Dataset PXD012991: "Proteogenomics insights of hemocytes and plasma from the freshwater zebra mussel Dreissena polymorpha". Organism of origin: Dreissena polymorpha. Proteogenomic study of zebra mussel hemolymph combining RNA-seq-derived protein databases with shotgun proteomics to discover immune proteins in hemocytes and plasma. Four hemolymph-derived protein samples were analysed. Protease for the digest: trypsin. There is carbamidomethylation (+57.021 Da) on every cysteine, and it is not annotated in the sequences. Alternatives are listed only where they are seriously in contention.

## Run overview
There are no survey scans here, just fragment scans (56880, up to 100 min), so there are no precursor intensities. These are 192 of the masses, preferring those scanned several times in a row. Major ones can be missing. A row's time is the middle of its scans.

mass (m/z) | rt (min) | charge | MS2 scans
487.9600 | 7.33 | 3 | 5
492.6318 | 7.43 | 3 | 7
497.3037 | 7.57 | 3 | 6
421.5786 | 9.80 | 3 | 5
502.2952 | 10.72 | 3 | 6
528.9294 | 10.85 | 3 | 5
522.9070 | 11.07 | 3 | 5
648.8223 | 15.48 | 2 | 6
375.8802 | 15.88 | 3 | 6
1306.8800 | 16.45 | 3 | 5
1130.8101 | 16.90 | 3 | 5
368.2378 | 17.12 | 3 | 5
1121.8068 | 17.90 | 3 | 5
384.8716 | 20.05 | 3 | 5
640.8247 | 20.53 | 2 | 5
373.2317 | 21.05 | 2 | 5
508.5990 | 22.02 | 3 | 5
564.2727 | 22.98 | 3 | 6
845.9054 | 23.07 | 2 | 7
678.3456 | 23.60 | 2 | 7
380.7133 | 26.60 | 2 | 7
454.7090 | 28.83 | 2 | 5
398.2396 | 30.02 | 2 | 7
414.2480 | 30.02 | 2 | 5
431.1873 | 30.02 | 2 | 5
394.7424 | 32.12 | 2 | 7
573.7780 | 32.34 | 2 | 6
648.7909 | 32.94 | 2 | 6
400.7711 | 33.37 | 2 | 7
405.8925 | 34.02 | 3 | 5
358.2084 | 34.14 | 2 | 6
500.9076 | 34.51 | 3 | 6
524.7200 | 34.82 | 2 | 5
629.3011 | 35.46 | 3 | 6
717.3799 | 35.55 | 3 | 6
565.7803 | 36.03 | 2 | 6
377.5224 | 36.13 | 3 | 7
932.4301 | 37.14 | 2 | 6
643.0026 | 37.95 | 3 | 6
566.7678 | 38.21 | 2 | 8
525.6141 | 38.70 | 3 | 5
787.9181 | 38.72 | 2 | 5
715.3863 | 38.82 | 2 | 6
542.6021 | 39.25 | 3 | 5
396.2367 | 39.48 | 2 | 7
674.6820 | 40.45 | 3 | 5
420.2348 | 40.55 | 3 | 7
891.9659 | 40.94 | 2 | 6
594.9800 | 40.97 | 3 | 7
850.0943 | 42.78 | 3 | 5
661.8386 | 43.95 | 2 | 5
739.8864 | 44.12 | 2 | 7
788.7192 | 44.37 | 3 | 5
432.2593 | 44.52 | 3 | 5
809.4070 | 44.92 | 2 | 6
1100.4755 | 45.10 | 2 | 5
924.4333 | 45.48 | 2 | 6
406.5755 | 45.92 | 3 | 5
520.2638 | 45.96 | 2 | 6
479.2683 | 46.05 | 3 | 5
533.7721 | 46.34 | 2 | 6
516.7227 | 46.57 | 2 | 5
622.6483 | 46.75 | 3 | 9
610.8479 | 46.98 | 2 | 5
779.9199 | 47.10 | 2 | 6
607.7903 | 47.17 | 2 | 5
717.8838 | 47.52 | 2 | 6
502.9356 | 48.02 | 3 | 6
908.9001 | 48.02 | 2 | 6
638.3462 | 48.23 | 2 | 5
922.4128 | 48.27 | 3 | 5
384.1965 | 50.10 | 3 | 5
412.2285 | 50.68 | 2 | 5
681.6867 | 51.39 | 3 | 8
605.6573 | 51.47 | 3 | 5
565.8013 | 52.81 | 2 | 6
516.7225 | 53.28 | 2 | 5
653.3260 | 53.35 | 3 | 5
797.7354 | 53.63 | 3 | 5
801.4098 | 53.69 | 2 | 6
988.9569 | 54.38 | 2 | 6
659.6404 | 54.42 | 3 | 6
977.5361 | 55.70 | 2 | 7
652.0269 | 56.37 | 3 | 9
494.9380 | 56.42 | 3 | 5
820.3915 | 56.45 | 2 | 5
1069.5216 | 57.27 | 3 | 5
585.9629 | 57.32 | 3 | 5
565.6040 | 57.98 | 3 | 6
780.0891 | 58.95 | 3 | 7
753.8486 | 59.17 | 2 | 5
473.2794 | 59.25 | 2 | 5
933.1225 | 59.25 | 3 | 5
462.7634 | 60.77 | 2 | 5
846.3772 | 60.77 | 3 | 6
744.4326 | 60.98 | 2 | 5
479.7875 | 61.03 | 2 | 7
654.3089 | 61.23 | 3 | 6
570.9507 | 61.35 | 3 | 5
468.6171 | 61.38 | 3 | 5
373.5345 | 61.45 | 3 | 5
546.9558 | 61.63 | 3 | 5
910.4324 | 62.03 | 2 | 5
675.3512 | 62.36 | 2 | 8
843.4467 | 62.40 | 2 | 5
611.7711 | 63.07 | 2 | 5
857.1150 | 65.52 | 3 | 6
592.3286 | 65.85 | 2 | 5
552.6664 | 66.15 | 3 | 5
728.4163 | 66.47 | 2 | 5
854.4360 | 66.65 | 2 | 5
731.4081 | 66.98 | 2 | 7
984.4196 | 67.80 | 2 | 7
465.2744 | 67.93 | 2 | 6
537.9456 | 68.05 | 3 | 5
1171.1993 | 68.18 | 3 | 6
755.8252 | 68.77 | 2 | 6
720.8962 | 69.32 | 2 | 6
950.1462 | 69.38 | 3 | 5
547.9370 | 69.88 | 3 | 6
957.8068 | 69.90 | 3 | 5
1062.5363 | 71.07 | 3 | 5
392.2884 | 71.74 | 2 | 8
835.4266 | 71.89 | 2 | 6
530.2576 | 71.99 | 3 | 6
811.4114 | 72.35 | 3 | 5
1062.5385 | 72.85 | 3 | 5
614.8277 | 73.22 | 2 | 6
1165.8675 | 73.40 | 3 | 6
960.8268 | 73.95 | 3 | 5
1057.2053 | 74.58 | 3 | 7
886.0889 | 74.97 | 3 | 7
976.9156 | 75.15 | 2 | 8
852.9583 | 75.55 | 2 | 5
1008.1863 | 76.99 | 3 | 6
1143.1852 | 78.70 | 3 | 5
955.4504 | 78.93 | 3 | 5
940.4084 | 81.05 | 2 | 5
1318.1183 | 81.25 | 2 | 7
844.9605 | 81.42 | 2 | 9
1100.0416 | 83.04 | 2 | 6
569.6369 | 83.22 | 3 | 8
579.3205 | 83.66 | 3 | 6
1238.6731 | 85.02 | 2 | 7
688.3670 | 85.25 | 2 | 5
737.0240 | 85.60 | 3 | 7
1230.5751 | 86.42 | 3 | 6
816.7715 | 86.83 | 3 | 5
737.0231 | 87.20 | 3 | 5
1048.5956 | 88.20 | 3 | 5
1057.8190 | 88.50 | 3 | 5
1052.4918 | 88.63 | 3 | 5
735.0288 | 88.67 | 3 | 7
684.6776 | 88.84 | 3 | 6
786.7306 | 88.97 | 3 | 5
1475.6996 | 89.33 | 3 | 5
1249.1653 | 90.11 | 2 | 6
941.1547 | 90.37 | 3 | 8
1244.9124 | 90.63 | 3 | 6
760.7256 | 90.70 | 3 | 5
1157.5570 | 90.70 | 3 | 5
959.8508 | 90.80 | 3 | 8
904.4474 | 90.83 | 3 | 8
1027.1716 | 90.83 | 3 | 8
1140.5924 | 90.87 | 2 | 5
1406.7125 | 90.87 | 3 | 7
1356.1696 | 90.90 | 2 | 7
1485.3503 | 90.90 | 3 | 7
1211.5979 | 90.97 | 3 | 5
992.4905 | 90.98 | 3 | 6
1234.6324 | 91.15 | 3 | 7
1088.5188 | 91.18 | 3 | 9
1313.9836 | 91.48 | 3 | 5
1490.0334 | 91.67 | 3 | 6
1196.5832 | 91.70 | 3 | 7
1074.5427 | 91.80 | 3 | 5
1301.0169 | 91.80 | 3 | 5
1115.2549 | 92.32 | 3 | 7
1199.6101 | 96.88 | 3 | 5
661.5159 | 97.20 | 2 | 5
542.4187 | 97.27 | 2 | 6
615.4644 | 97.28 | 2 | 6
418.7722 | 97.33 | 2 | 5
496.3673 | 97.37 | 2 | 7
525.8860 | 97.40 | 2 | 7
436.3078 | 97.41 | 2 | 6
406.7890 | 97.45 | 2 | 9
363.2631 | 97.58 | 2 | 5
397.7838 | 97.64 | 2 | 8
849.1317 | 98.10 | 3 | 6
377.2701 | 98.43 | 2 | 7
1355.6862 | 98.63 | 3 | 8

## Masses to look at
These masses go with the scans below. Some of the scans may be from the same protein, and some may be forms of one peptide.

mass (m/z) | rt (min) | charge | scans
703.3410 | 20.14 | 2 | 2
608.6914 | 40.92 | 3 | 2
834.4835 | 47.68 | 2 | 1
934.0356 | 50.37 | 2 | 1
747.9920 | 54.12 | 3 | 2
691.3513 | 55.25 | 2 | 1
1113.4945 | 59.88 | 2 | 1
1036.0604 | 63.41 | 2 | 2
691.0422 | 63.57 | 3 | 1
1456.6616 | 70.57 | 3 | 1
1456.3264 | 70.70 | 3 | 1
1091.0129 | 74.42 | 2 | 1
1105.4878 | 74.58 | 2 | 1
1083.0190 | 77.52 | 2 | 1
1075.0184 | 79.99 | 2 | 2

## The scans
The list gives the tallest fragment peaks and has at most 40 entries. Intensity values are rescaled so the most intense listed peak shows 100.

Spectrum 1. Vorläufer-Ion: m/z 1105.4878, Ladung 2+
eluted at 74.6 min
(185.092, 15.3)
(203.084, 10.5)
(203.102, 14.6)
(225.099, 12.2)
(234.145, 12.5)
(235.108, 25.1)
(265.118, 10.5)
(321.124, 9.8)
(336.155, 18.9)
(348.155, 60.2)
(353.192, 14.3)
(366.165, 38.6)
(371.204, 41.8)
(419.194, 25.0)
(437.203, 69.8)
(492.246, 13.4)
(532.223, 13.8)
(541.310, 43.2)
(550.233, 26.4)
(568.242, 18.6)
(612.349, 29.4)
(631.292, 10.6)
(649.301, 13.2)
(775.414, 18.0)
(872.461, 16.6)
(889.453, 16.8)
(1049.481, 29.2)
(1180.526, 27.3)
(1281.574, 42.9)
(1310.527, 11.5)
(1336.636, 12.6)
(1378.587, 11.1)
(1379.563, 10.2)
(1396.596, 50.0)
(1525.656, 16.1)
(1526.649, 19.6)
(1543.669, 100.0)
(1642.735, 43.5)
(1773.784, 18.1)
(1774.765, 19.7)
Candidates, best first: {"TTYAMVFDTMCNYAGLHSK": "99%"}
Identified fragments:
234.145,y2
371.204,y3
541.310,y5
612.349,y6
775.414,y7
889.453,y8
1049.481,y9
1180.526,y10
1281.574,y11
1396.596,y12
1543.669,y13
1642.735,y14
1773.784,y15
203.102,b2
366.165,b3
437.203,b4
568.242,b5
353.192,y3-H2O
1378.587,y12-H2O
1379.563,y12-NH3
1525.656,y13-H2O
1526.649,y13-NH3
185.092,b2-H2O
348.155,b3-H2O
419.194,b4-H2O
550.233,b5-H2O
649.301,b6-H2O
203.084,internal-AM
225.099,internal-HS
235.108,internal-YA
265.118,internal-TY
336.155,internal-TYA

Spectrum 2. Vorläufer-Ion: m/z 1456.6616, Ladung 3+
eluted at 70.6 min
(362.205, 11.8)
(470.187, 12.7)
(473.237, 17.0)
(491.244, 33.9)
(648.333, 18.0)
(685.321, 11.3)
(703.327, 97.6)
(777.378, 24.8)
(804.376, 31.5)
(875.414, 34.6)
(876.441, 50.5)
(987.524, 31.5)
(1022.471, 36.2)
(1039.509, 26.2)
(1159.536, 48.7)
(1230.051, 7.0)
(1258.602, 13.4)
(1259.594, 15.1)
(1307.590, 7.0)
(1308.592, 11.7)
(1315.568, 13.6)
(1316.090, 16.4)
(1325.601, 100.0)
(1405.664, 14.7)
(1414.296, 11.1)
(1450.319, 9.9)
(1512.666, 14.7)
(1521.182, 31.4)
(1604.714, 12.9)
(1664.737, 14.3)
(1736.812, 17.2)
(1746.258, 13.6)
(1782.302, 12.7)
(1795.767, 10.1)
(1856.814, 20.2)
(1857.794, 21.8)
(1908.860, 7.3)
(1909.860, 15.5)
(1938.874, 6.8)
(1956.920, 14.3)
Candidates, best first: {"KGEYGLEVYGNDPAKDGDTYTHVCQ(deam)YFVHFATPDEQSK as its M+1 isotope": "75%", "KGEYGLEVYGNDPAKDGDTYTHVCQYFVHFATPDEQSK as its M+2 isotope": "15%"}
A deamidated peptide is hard to tell from a heavier isotope of the unmodified one.
Identified fragments (first sequence):
362.205,y3
491.244,y4
703.327,y6
804.376,y7
875.414,y8
1022.471,y9
1159.536,y10
1258.602,y11
1405.664,y12
1857.794,y15
1230.051,y20++
1316.090,y22++
1664.737,y29++
1746.258,y30++
1795.767,y31++
648.333,b6
777.378,b7
876.441,b8
1039.509,b9
1325.601,b12
1736.812,b16
1908.860,b18
1604.714,b28++
1782.302,b31++
1938.874,b34++
473.237,y4-H2O
685.321,y6-H2O
1512.666,y26-H2O++
1307.590,b12-H2O
1308.592,b12-NH3
1450.319,p-H2O+++
470.187,internal-PDEQ
1909.860,b18 M+1

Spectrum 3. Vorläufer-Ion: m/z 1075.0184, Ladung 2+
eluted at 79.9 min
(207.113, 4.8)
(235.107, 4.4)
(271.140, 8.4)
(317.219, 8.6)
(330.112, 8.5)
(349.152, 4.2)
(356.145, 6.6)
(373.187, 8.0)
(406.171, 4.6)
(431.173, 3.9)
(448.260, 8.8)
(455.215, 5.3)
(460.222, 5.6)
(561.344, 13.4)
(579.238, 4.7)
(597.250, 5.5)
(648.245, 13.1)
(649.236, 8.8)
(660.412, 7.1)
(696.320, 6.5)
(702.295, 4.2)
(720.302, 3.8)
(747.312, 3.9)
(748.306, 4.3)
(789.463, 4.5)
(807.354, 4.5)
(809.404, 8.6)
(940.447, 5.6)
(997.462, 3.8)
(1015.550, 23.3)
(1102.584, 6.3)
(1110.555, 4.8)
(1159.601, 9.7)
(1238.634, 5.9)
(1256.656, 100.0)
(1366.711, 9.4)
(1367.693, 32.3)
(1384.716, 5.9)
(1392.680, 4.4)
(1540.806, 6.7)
Candidates, best first: {"EMSFNGVQPGSPEEVLMGLK": "99%"}
Identified fragments:
317.219,y3
448.260,y4
561.344,y5
660.412,y6
789.463,y7
1015.550,y9
1102.584,y10
1159.601,y11
1256.656,y12
1384.716,y13
1540.806,y15
1366.711,y13-H2O
1367.693,y13-NH3
330.112,b3-H2O
648.245,b6-H2O
747.312,b7-H2O
748.306,b7-NH3
207.113,internal-SF-CO
235.107,internal-SF
271.140,internal-NGV
349.152,internal-SFN
356.145,internal-PEE
406.171,internal-SFNG
455.215,internal-PEEV
597.250,internal-PGSPEE

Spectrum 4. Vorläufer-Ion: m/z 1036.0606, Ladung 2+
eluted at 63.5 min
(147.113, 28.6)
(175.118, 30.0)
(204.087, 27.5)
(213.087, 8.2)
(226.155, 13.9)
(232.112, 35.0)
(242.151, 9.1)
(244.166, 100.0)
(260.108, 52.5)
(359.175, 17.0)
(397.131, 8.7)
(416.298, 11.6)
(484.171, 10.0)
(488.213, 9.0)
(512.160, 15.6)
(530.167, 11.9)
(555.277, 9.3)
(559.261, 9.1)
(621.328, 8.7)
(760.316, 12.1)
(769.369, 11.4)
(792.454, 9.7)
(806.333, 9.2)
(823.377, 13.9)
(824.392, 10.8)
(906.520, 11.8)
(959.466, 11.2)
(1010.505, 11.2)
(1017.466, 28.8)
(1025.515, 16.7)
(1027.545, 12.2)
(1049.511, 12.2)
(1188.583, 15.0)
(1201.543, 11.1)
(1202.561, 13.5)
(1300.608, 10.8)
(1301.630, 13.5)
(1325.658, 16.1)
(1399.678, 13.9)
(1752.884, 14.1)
Candidates, best first: {"CVVEADQGDKVVVTITLPK": "99%"}
Identified fragments:
147.113,y1
244.166,y2
792.454,y15++
906.520,y17++
260.108,b2
359.175,b3
488.213,b4
559.261,b5
1201.543,b11
1300.608,b12
1399.678,b13
226.155,y2-H2O
232.112,a2
1027.545,p-NH3++

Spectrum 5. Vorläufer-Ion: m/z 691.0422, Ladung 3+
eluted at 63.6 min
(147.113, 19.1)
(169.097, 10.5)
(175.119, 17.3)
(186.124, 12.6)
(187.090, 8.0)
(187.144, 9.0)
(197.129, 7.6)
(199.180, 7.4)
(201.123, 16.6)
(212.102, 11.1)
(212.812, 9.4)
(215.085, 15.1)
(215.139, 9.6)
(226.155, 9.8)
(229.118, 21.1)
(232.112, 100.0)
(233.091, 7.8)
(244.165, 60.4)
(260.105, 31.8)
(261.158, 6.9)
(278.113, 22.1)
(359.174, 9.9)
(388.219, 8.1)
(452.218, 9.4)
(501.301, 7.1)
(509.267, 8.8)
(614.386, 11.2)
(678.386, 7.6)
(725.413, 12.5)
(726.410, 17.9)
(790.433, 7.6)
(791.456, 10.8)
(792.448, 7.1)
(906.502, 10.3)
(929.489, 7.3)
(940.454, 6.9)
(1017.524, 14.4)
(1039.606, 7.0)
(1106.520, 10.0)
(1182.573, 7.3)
The same neutral mass as scan 4, at another charge and at about the same time. The peaks in common include scan 4's b2, b3, y1, y2, y15++ and y17++.
Candidates, best first: {"CVVEADQGDKVVVTITLPK": "90%"}
Identified fragments:
147.113,y1
244.165,y2
792.448,y15++
906.502,y17++
260.105,b2
359.174,b3
226.155,y2-H2O
232.112,a2
187.144,internal-TI-CO
197.129,internal-TI-H2O
201.123,internal-VT
215.139,internal-TI
229.118,internal-VE

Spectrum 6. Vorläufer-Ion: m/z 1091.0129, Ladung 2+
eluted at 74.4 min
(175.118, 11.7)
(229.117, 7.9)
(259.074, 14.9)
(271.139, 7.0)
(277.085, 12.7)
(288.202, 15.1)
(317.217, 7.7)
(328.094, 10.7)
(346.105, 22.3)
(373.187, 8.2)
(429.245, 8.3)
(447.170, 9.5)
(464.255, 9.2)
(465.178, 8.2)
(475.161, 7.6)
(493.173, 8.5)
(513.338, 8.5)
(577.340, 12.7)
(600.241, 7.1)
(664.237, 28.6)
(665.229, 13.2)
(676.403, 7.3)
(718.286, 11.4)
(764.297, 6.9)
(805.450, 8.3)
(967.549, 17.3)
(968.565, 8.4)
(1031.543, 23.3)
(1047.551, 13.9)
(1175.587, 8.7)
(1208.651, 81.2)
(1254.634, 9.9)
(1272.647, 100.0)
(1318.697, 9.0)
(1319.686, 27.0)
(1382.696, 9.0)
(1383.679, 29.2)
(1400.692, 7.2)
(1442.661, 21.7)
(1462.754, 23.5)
Candidates, best first: {"EM(ox)SFNGVQPGSPEEVLM(ox)GLK": "99%"}
Identified fragments:
317.217,y3
464.255,y4
577.340,y5
676.403,y6
805.450,y7
1031.543,y9
1175.587,y11
1272.647,y12
1400.692,y13
277.085,b2
513.338,y5-CH4SO
967.549,y9-CH4SO
1208.651,y12-CH4SO
1254.634,y12-H2O
1382.696,y13-H2O
1383.679,y13-NH3
259.074,b2-H2O
346.105,b3-H2O
493.173,b4-H2O
664.237,b6-H2O
665.229,b6-NH3
764.297,b7-NH3
229.117,internal-EV
271.139,internal-NGV

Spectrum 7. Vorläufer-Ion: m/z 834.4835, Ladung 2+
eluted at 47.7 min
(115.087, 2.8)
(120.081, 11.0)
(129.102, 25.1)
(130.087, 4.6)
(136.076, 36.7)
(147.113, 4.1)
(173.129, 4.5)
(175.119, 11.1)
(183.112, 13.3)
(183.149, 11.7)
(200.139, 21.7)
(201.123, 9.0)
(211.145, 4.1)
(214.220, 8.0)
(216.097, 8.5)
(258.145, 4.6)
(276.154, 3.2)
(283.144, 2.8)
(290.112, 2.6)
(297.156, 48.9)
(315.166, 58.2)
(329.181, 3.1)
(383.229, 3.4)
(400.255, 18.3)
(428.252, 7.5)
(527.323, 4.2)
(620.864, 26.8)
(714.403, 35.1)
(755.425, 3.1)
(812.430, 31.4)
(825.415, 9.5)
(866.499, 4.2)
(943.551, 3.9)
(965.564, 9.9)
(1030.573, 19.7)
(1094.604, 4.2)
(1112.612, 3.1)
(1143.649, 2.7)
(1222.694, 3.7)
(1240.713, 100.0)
Candidates, best first: {"VTNIPISTKPIEVEK": "99%"}
Identified fragments:
147.113,y1
276.154,y2
714.403,y6
943.551,y8
1030.573,y9
1143.649,y10
1240.713,y11
620.864,y11++
201.123,b2
315.166,b3
428.252,b4
129.102,y1-H2O
130.087,y1-NH3
258.145,y2-H2O
1222.694,y11-H2O
183.112,b2-H2O
297.156,b3-H2O
173.129,a2
400.255,a4
183.149,internal-IP-CO
211.145,internal-IP
216.097,internal-TN
329.181,internal-TNI

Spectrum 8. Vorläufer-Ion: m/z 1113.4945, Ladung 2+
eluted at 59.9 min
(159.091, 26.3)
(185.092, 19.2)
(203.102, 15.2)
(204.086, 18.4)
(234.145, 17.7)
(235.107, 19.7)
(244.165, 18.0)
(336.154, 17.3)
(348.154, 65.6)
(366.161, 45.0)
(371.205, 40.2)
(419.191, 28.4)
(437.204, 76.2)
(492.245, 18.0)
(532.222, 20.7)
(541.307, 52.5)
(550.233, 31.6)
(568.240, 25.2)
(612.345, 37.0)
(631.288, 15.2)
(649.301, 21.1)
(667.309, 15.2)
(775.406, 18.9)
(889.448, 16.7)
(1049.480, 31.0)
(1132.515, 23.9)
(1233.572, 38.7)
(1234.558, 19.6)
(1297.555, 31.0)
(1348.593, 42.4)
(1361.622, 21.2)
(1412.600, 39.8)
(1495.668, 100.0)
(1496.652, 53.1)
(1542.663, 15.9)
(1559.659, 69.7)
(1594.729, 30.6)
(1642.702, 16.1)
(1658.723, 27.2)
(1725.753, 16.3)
Against scan 1, this peptide measures about 16.01 Da heavier. Recurring here: scan 1's b5, y2, y3, y5, y6, y7, y8 and y9. Shifted by that mass: that scan's y12 to 1412.600, y13 to 1559.659, y14 to 1658.723.
Candidates, best first: {"TTYAMVFDTM(ox)CNYAGLHSK": "90%"}
Identified fragments:
234.145,y2
371.205,y3
541.307,y5
612.345,y6
775.406,y7
889.448,y8
1049.480,y9
1297.555,y11
1412.600,y12
1559.659,y13
1658.723,y14
203.102,b2
366.161,b3
437.204,b4
568.240,b5
667.309,b6
1132.515,y10-CH4SO
1348.593,y12-CH4SO
1594.729,y14-CH4SO
185.092,b2-H2O
348.154,b3-H2O
419.191,b4-H2O
550.233,b5-H2O
649.301,b6-H2O
235.107,internal-YA
336.154,internal-TYA

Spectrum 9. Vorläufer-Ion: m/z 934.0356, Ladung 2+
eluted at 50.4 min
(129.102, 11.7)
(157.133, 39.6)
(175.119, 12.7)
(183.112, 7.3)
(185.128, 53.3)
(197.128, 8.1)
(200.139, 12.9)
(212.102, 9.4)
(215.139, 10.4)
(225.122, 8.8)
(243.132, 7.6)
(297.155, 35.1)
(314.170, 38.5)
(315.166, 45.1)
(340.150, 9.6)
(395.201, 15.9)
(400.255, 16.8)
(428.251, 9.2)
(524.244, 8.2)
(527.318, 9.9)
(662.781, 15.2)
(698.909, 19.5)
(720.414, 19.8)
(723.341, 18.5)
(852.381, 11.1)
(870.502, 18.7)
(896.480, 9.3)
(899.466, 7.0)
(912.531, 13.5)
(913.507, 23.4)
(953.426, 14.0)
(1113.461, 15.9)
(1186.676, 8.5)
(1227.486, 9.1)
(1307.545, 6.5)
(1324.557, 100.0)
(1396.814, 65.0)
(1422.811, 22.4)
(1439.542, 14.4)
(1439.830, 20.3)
Candidates, best first: unknown

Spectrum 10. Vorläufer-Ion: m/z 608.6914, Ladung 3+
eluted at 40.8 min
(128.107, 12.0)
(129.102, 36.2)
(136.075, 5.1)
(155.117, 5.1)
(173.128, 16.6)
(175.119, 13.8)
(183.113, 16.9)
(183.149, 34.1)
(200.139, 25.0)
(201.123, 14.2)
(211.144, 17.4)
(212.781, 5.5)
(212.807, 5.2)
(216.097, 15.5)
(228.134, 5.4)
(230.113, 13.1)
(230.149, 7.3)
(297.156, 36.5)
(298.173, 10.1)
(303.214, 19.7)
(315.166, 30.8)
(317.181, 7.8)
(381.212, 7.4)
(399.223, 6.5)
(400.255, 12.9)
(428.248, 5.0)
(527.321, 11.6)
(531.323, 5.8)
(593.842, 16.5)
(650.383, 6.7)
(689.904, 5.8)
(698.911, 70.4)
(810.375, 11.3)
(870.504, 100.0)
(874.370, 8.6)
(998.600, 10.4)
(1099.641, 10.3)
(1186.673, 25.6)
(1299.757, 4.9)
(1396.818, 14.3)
Against scan 7, this peptide measures about 156.10 Da heavier. Recurring here: scan 7's b2, b3 and b4. Moved by the same mass: scan 7's y1 to 303.214 (y2 here), y6 to 870.504 (y7 here), y8 to 1099.641 (y9 here), y9 to 1186.673 (y10 here), y10 to 1299.757 (y11 here).
Candidates, best first: {"VTNIPISTKPIEVEKR": "99%"}
Identified fragments:
175.119,y1
303.214,y2
531.323,y4
870.504,y7
998.600,y8
1099.641,y9
1186.673,y10
593.842,y10++
1299.757,y11
650.383,y11++
1396.818,y12
698.911,y12++
201.123,b2
315.166,b3
428.248,b4
689.904,y12-H2O++
183.113,b2-H2O
297.156,b3-H2O
173.128,a2
400.255,a4
183.149,internal-IP-CO
200.139,internal-NI-CO
211.144,internal-IP
216.097,internal-TN
228.134,internal-NI
230.149,internal-TK
317.181,internal-STK
399.223,internal-PIST
527.321,internal-PISTK

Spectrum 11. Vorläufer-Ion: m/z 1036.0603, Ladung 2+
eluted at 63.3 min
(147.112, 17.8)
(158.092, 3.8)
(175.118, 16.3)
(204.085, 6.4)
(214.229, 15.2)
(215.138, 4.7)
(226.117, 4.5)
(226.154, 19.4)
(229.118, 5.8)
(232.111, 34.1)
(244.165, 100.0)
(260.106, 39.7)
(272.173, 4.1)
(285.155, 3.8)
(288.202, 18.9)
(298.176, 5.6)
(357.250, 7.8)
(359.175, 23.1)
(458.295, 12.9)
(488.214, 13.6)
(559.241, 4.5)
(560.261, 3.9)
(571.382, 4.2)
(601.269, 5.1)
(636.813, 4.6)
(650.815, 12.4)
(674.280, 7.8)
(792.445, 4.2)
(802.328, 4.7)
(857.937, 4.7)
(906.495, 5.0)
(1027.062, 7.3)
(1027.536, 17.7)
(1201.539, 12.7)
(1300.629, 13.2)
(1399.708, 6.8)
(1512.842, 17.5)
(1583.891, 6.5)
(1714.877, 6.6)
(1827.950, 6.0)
Same precursor as scan 4 and at about the same time. The peaks in common include scan 4's b3, b4, b11, b12, b13, y1, y2 and y15++.
Candidates, best first: {"CVVEADQGDKVVVTITLPK": "99%"}
Identified fragments:
147.112,y1
244.165,y2
357.250,y3
458.295,y4
571.382,y5
1512.842,y14
1583.891,y15
792.445,y15++
906.495,y17++
260.106,b2
359.175,b3
488.214,b4
674.280,b6
802.328,b7
1201.539,b11
601.269,b11++
1300.629,b12
650.815,b12++
1399.708,b13
1714.877,b16
857.937,b16++
1827.950,b17
226.154,y2-H2O
232.111,a2
1027.062,p-H2O++
1027.536,p-NH3++
215.138,internal-TI
229.118,internal-VE

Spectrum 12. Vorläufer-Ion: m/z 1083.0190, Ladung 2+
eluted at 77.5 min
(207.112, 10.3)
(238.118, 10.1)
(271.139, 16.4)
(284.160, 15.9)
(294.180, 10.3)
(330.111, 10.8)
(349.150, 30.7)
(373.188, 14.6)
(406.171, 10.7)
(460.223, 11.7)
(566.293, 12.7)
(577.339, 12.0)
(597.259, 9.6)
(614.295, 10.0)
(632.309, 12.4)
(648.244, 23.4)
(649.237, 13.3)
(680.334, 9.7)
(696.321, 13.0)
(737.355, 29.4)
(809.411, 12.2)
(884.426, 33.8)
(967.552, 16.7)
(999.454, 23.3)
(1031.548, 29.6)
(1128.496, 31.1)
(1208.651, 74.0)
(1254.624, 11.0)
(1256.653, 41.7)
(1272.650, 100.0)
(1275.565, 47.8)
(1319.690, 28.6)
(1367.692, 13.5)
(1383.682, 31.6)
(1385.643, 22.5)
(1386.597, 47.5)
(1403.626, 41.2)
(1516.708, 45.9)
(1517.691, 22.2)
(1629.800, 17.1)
Compared with scan 6, this peptide measures about 15.99 Da lighter. Recurring here: scan 6's y5, y9 and y12.
Candidates, best first: {"EMSFNGVQPGSPEEVLM(ox)GLK": "60%", "something unlisted": "40%"}
Identified fragments:
577.339,y5
1031.548,y9
1272.650,y12
967.552,y9-CH4SO
1208.651,y12-CH4SO
1254.624,y12-H2O
1383.682,y13-NH3
330.111,b3-H2O
648.244,b6-H2O
649.237,b6-NH3
271.139,internal-NGV
349.150,internal-SFN
406.171,internal-SFNG

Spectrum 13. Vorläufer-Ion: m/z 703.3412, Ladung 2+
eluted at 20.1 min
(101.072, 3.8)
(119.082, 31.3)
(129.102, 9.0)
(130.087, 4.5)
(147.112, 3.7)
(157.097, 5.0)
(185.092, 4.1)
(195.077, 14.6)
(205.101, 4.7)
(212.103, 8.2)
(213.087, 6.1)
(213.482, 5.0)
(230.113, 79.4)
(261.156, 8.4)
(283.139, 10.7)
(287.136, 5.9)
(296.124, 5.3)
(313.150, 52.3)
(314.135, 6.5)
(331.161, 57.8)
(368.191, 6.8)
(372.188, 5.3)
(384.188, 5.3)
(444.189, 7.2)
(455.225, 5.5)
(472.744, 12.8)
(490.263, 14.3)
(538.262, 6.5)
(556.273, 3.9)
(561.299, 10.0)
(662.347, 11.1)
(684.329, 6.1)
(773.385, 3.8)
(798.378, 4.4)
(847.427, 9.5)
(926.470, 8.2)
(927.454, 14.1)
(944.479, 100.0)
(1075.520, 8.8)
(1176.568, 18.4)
Candidates, best first: {"TQTMPGQTATQNK": "99%"}
Identified fragments:
147.112,y1
261.156,y2
490.263,y4
561.299,y5
662.347,y6
847.427,y8
944.479,y9
472.744,y9++
1075.520,y10
538.262,y10++
1176.568,y11
230.113,b2
331.161,b3
129.102,y1-H2O
130.087,y1-NH3
372.188,y3-NH3
773.385,y7-NH3
926.470,y9-H2O
927.454,y9-NH3
212.103,b2-H2O
213.087,b2-NH3
313.150,b3-H2O
314.135,b3-NH3
444.189,b4-H2O
283.139,internal-PGQ
287.136,internal-GQT
384.188,internal-PGQT
455.225,internal-PGQTA
556.273,internal-PGQTAT
101.072,Imm-Q

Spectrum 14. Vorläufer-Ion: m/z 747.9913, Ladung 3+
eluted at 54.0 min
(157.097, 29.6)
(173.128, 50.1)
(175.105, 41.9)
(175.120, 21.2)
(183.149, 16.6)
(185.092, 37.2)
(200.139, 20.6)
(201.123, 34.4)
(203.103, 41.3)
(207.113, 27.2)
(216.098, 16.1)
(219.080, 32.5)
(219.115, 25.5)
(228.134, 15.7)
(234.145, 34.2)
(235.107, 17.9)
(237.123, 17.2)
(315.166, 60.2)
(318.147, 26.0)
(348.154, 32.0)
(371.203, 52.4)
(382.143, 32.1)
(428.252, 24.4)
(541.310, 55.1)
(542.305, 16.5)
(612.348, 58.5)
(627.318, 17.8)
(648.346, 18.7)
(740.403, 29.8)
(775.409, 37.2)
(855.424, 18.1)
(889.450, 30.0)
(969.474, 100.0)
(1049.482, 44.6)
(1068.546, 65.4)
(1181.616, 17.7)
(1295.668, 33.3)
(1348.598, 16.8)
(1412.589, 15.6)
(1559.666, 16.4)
Relative to scan 8, this peptide measures about 15.98 Da heavier. Shared peaks include scan 8's y3, y5, y6, y7, y8, y9, y12 and y13.
Candidates, best first: {"TTYAM(ox)VFDTM(ox)CNYAGLHSK": "99%"}
Identified fragments:
234.145,y2
371.203,y3
541.310,y5
612.348,y6
775.409,y7
889.450,y8
1049.482,y9
1412.589,y12
1559.666,y13
203.103,b2
1348.598,y12-CH4SO
185.092,b2-H2O
348.154,b3-H2O
175.105,a2
318.147,internal-AM(ox)V
382.143,internal-YAM(ox)

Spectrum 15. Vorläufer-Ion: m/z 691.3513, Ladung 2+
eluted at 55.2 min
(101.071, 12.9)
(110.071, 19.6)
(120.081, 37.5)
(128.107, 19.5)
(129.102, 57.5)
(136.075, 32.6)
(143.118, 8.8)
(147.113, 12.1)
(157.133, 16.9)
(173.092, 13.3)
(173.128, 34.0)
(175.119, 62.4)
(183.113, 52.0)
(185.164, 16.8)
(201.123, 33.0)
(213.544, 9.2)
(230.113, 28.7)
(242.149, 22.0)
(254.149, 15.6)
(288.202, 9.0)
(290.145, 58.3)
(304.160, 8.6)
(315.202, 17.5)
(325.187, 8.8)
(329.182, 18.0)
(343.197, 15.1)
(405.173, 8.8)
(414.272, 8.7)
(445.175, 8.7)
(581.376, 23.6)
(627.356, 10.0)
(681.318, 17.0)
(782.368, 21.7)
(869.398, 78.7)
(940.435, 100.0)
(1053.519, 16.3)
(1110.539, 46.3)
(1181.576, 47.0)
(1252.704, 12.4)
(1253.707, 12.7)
Candidates, best first: {"VTAGLASTYLDDR": "99%"}
Identified fragments:
175.119,y1
290.145,y2
405.173,y3
681.318,y5
782.368,y6
869.398,y7
940.435,y8
1053.519,y9
1110.539,y10
1181.576,y11
201.123,b2
329.182,b4
183.113,b2-H2O
254.149,b3-H2O
173.128,a2
173.092,internal-TA
230.113,internal-TAG
242.149,internal-AGL
343.197,internal-TAGL
136.075,Imm-Y

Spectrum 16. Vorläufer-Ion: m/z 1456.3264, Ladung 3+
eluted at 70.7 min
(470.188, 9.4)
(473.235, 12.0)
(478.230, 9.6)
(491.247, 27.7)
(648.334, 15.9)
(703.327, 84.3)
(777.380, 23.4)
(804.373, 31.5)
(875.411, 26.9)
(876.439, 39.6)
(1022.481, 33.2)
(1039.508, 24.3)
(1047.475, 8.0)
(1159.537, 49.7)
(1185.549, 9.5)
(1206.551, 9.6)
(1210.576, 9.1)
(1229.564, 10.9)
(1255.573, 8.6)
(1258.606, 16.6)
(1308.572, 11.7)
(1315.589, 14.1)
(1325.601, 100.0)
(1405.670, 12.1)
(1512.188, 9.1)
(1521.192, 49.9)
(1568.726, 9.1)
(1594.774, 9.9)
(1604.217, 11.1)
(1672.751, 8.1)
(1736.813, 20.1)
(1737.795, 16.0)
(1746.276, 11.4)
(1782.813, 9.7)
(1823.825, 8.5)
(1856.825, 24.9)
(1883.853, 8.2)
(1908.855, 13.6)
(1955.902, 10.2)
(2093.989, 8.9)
Candidates, best first: {"KGEYGLEVYGNDPAKDGDTYTHVCQYFVHFATPDEQSK as its M+1 isotope": "99%"}
Identified fragments:
491.247,y4
703.327,y6
804.373,y7
875.411,y8
1022.481,y9
1159.537,y10
1258.606,y11
1405.670,y12
1568.726,y13
1856.825,y15
1955.902,y16
1229.564,y20++
1315.589,y22++
1521.192,y26++
478.230,b4
648.334,b6
777.380,b7
876.439,b8
1039.508,b9
1210.576,b11
1325.601,b12
1736.813,b16
1908.855,b18
1255.573,b23++
1604.217,b28++
1672.751,b29++
1746.276,b30++
473.235,y4-H2O
1512.188,y26-H2O++
1308.572,b12-NH3
1823.825,b32-NH3++
470.188,internal-PDEQ

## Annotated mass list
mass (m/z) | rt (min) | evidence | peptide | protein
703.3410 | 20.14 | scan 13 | TQTMPGQTATQNK | Transglutaminase-like domain-containing protein (A0A9D4EVQ6)
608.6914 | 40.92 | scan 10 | VTNIPISTKPIEVEKR | Transglutaminase-like domain-containing protein (A0A9D4EVQ6)
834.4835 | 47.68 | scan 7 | VTNIPISTKPIEVEK | Transglutaminase-like domain-containing protein (A0A9D4EVQ6)
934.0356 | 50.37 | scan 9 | unknown | -
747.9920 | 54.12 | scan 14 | TTYAM(ox)VFDTM(ox)CNYAGLHSK | Transglutaminase-like domain-containing protein (A0A9D4EVQ6)
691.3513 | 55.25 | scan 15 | VTAGLASTYLDDR | Transglutaminase-like domain-containing protein (A0A9D4EVQ6)
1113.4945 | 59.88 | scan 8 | TTYAMVFDTM(ox)CNYAGLHSK | Transglutaminase-like domain-containing protein (A0A9D4EVQ6)
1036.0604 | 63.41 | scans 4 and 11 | CVVEADQGDKVVVTITLPK | Transglutaminase-like domain-containing protein (A0A9D4EVQ6)
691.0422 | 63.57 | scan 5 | CVVEADQGDKVVVTITLPK | Transglutaminase-like domain-containing protein (A0A9D4EVQ6)
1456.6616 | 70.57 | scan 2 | KGEYGLEVYGNDPAKDGDTYTHVCQ(deam)YFVHFATPDEQSK as its M+1 isotope (uncertain) | Transglutaminase-like domain-containing protein (A0A9D4EVQ6)
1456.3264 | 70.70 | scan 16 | KGEYGLEVYGNDPAKDGDTYTHVCQYFVHFATPDEQSK as its M+1 isotope | Transglutaminase-like domain-containing protein (A0A9D4EVQ6)
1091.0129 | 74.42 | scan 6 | EM(ox)SFNGVQPGSPEEVLM(ox)GLK | Transglutaminase-like domain-containing protein (A0A9D4EVQ6)
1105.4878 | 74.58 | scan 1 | TTYAMVFDTMCNYAGLHSK | Transglutaminase-like domain-containing protein (A0A9D4EVQ6)
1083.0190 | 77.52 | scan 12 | EMSFNGVQPGSPEEVLM(ox)GLK (uncertain) | Transglutaminase-like domain-containing protein (A0A9D4EVQ6), if the peptide is right
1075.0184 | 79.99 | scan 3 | EMSFNGVQPGSPEEVLMGLK | Transglutaminase-like domain-containing protein (A0A9D4EVQ6)

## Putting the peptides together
- Scans 1, 2, 3, 4, 5, 6, 7, 8, 10, 11, 13, 14, 15 and 16: 8 peptides of Transglutaminase-like domain-containing protein (DPMN_165243, A0A9D4EVQ6). These scans cover residues 418-474, 484-496, 505-517, 580-595, 696-715 and 719-737 of its 1299 residues. Scan 12 may belong here too.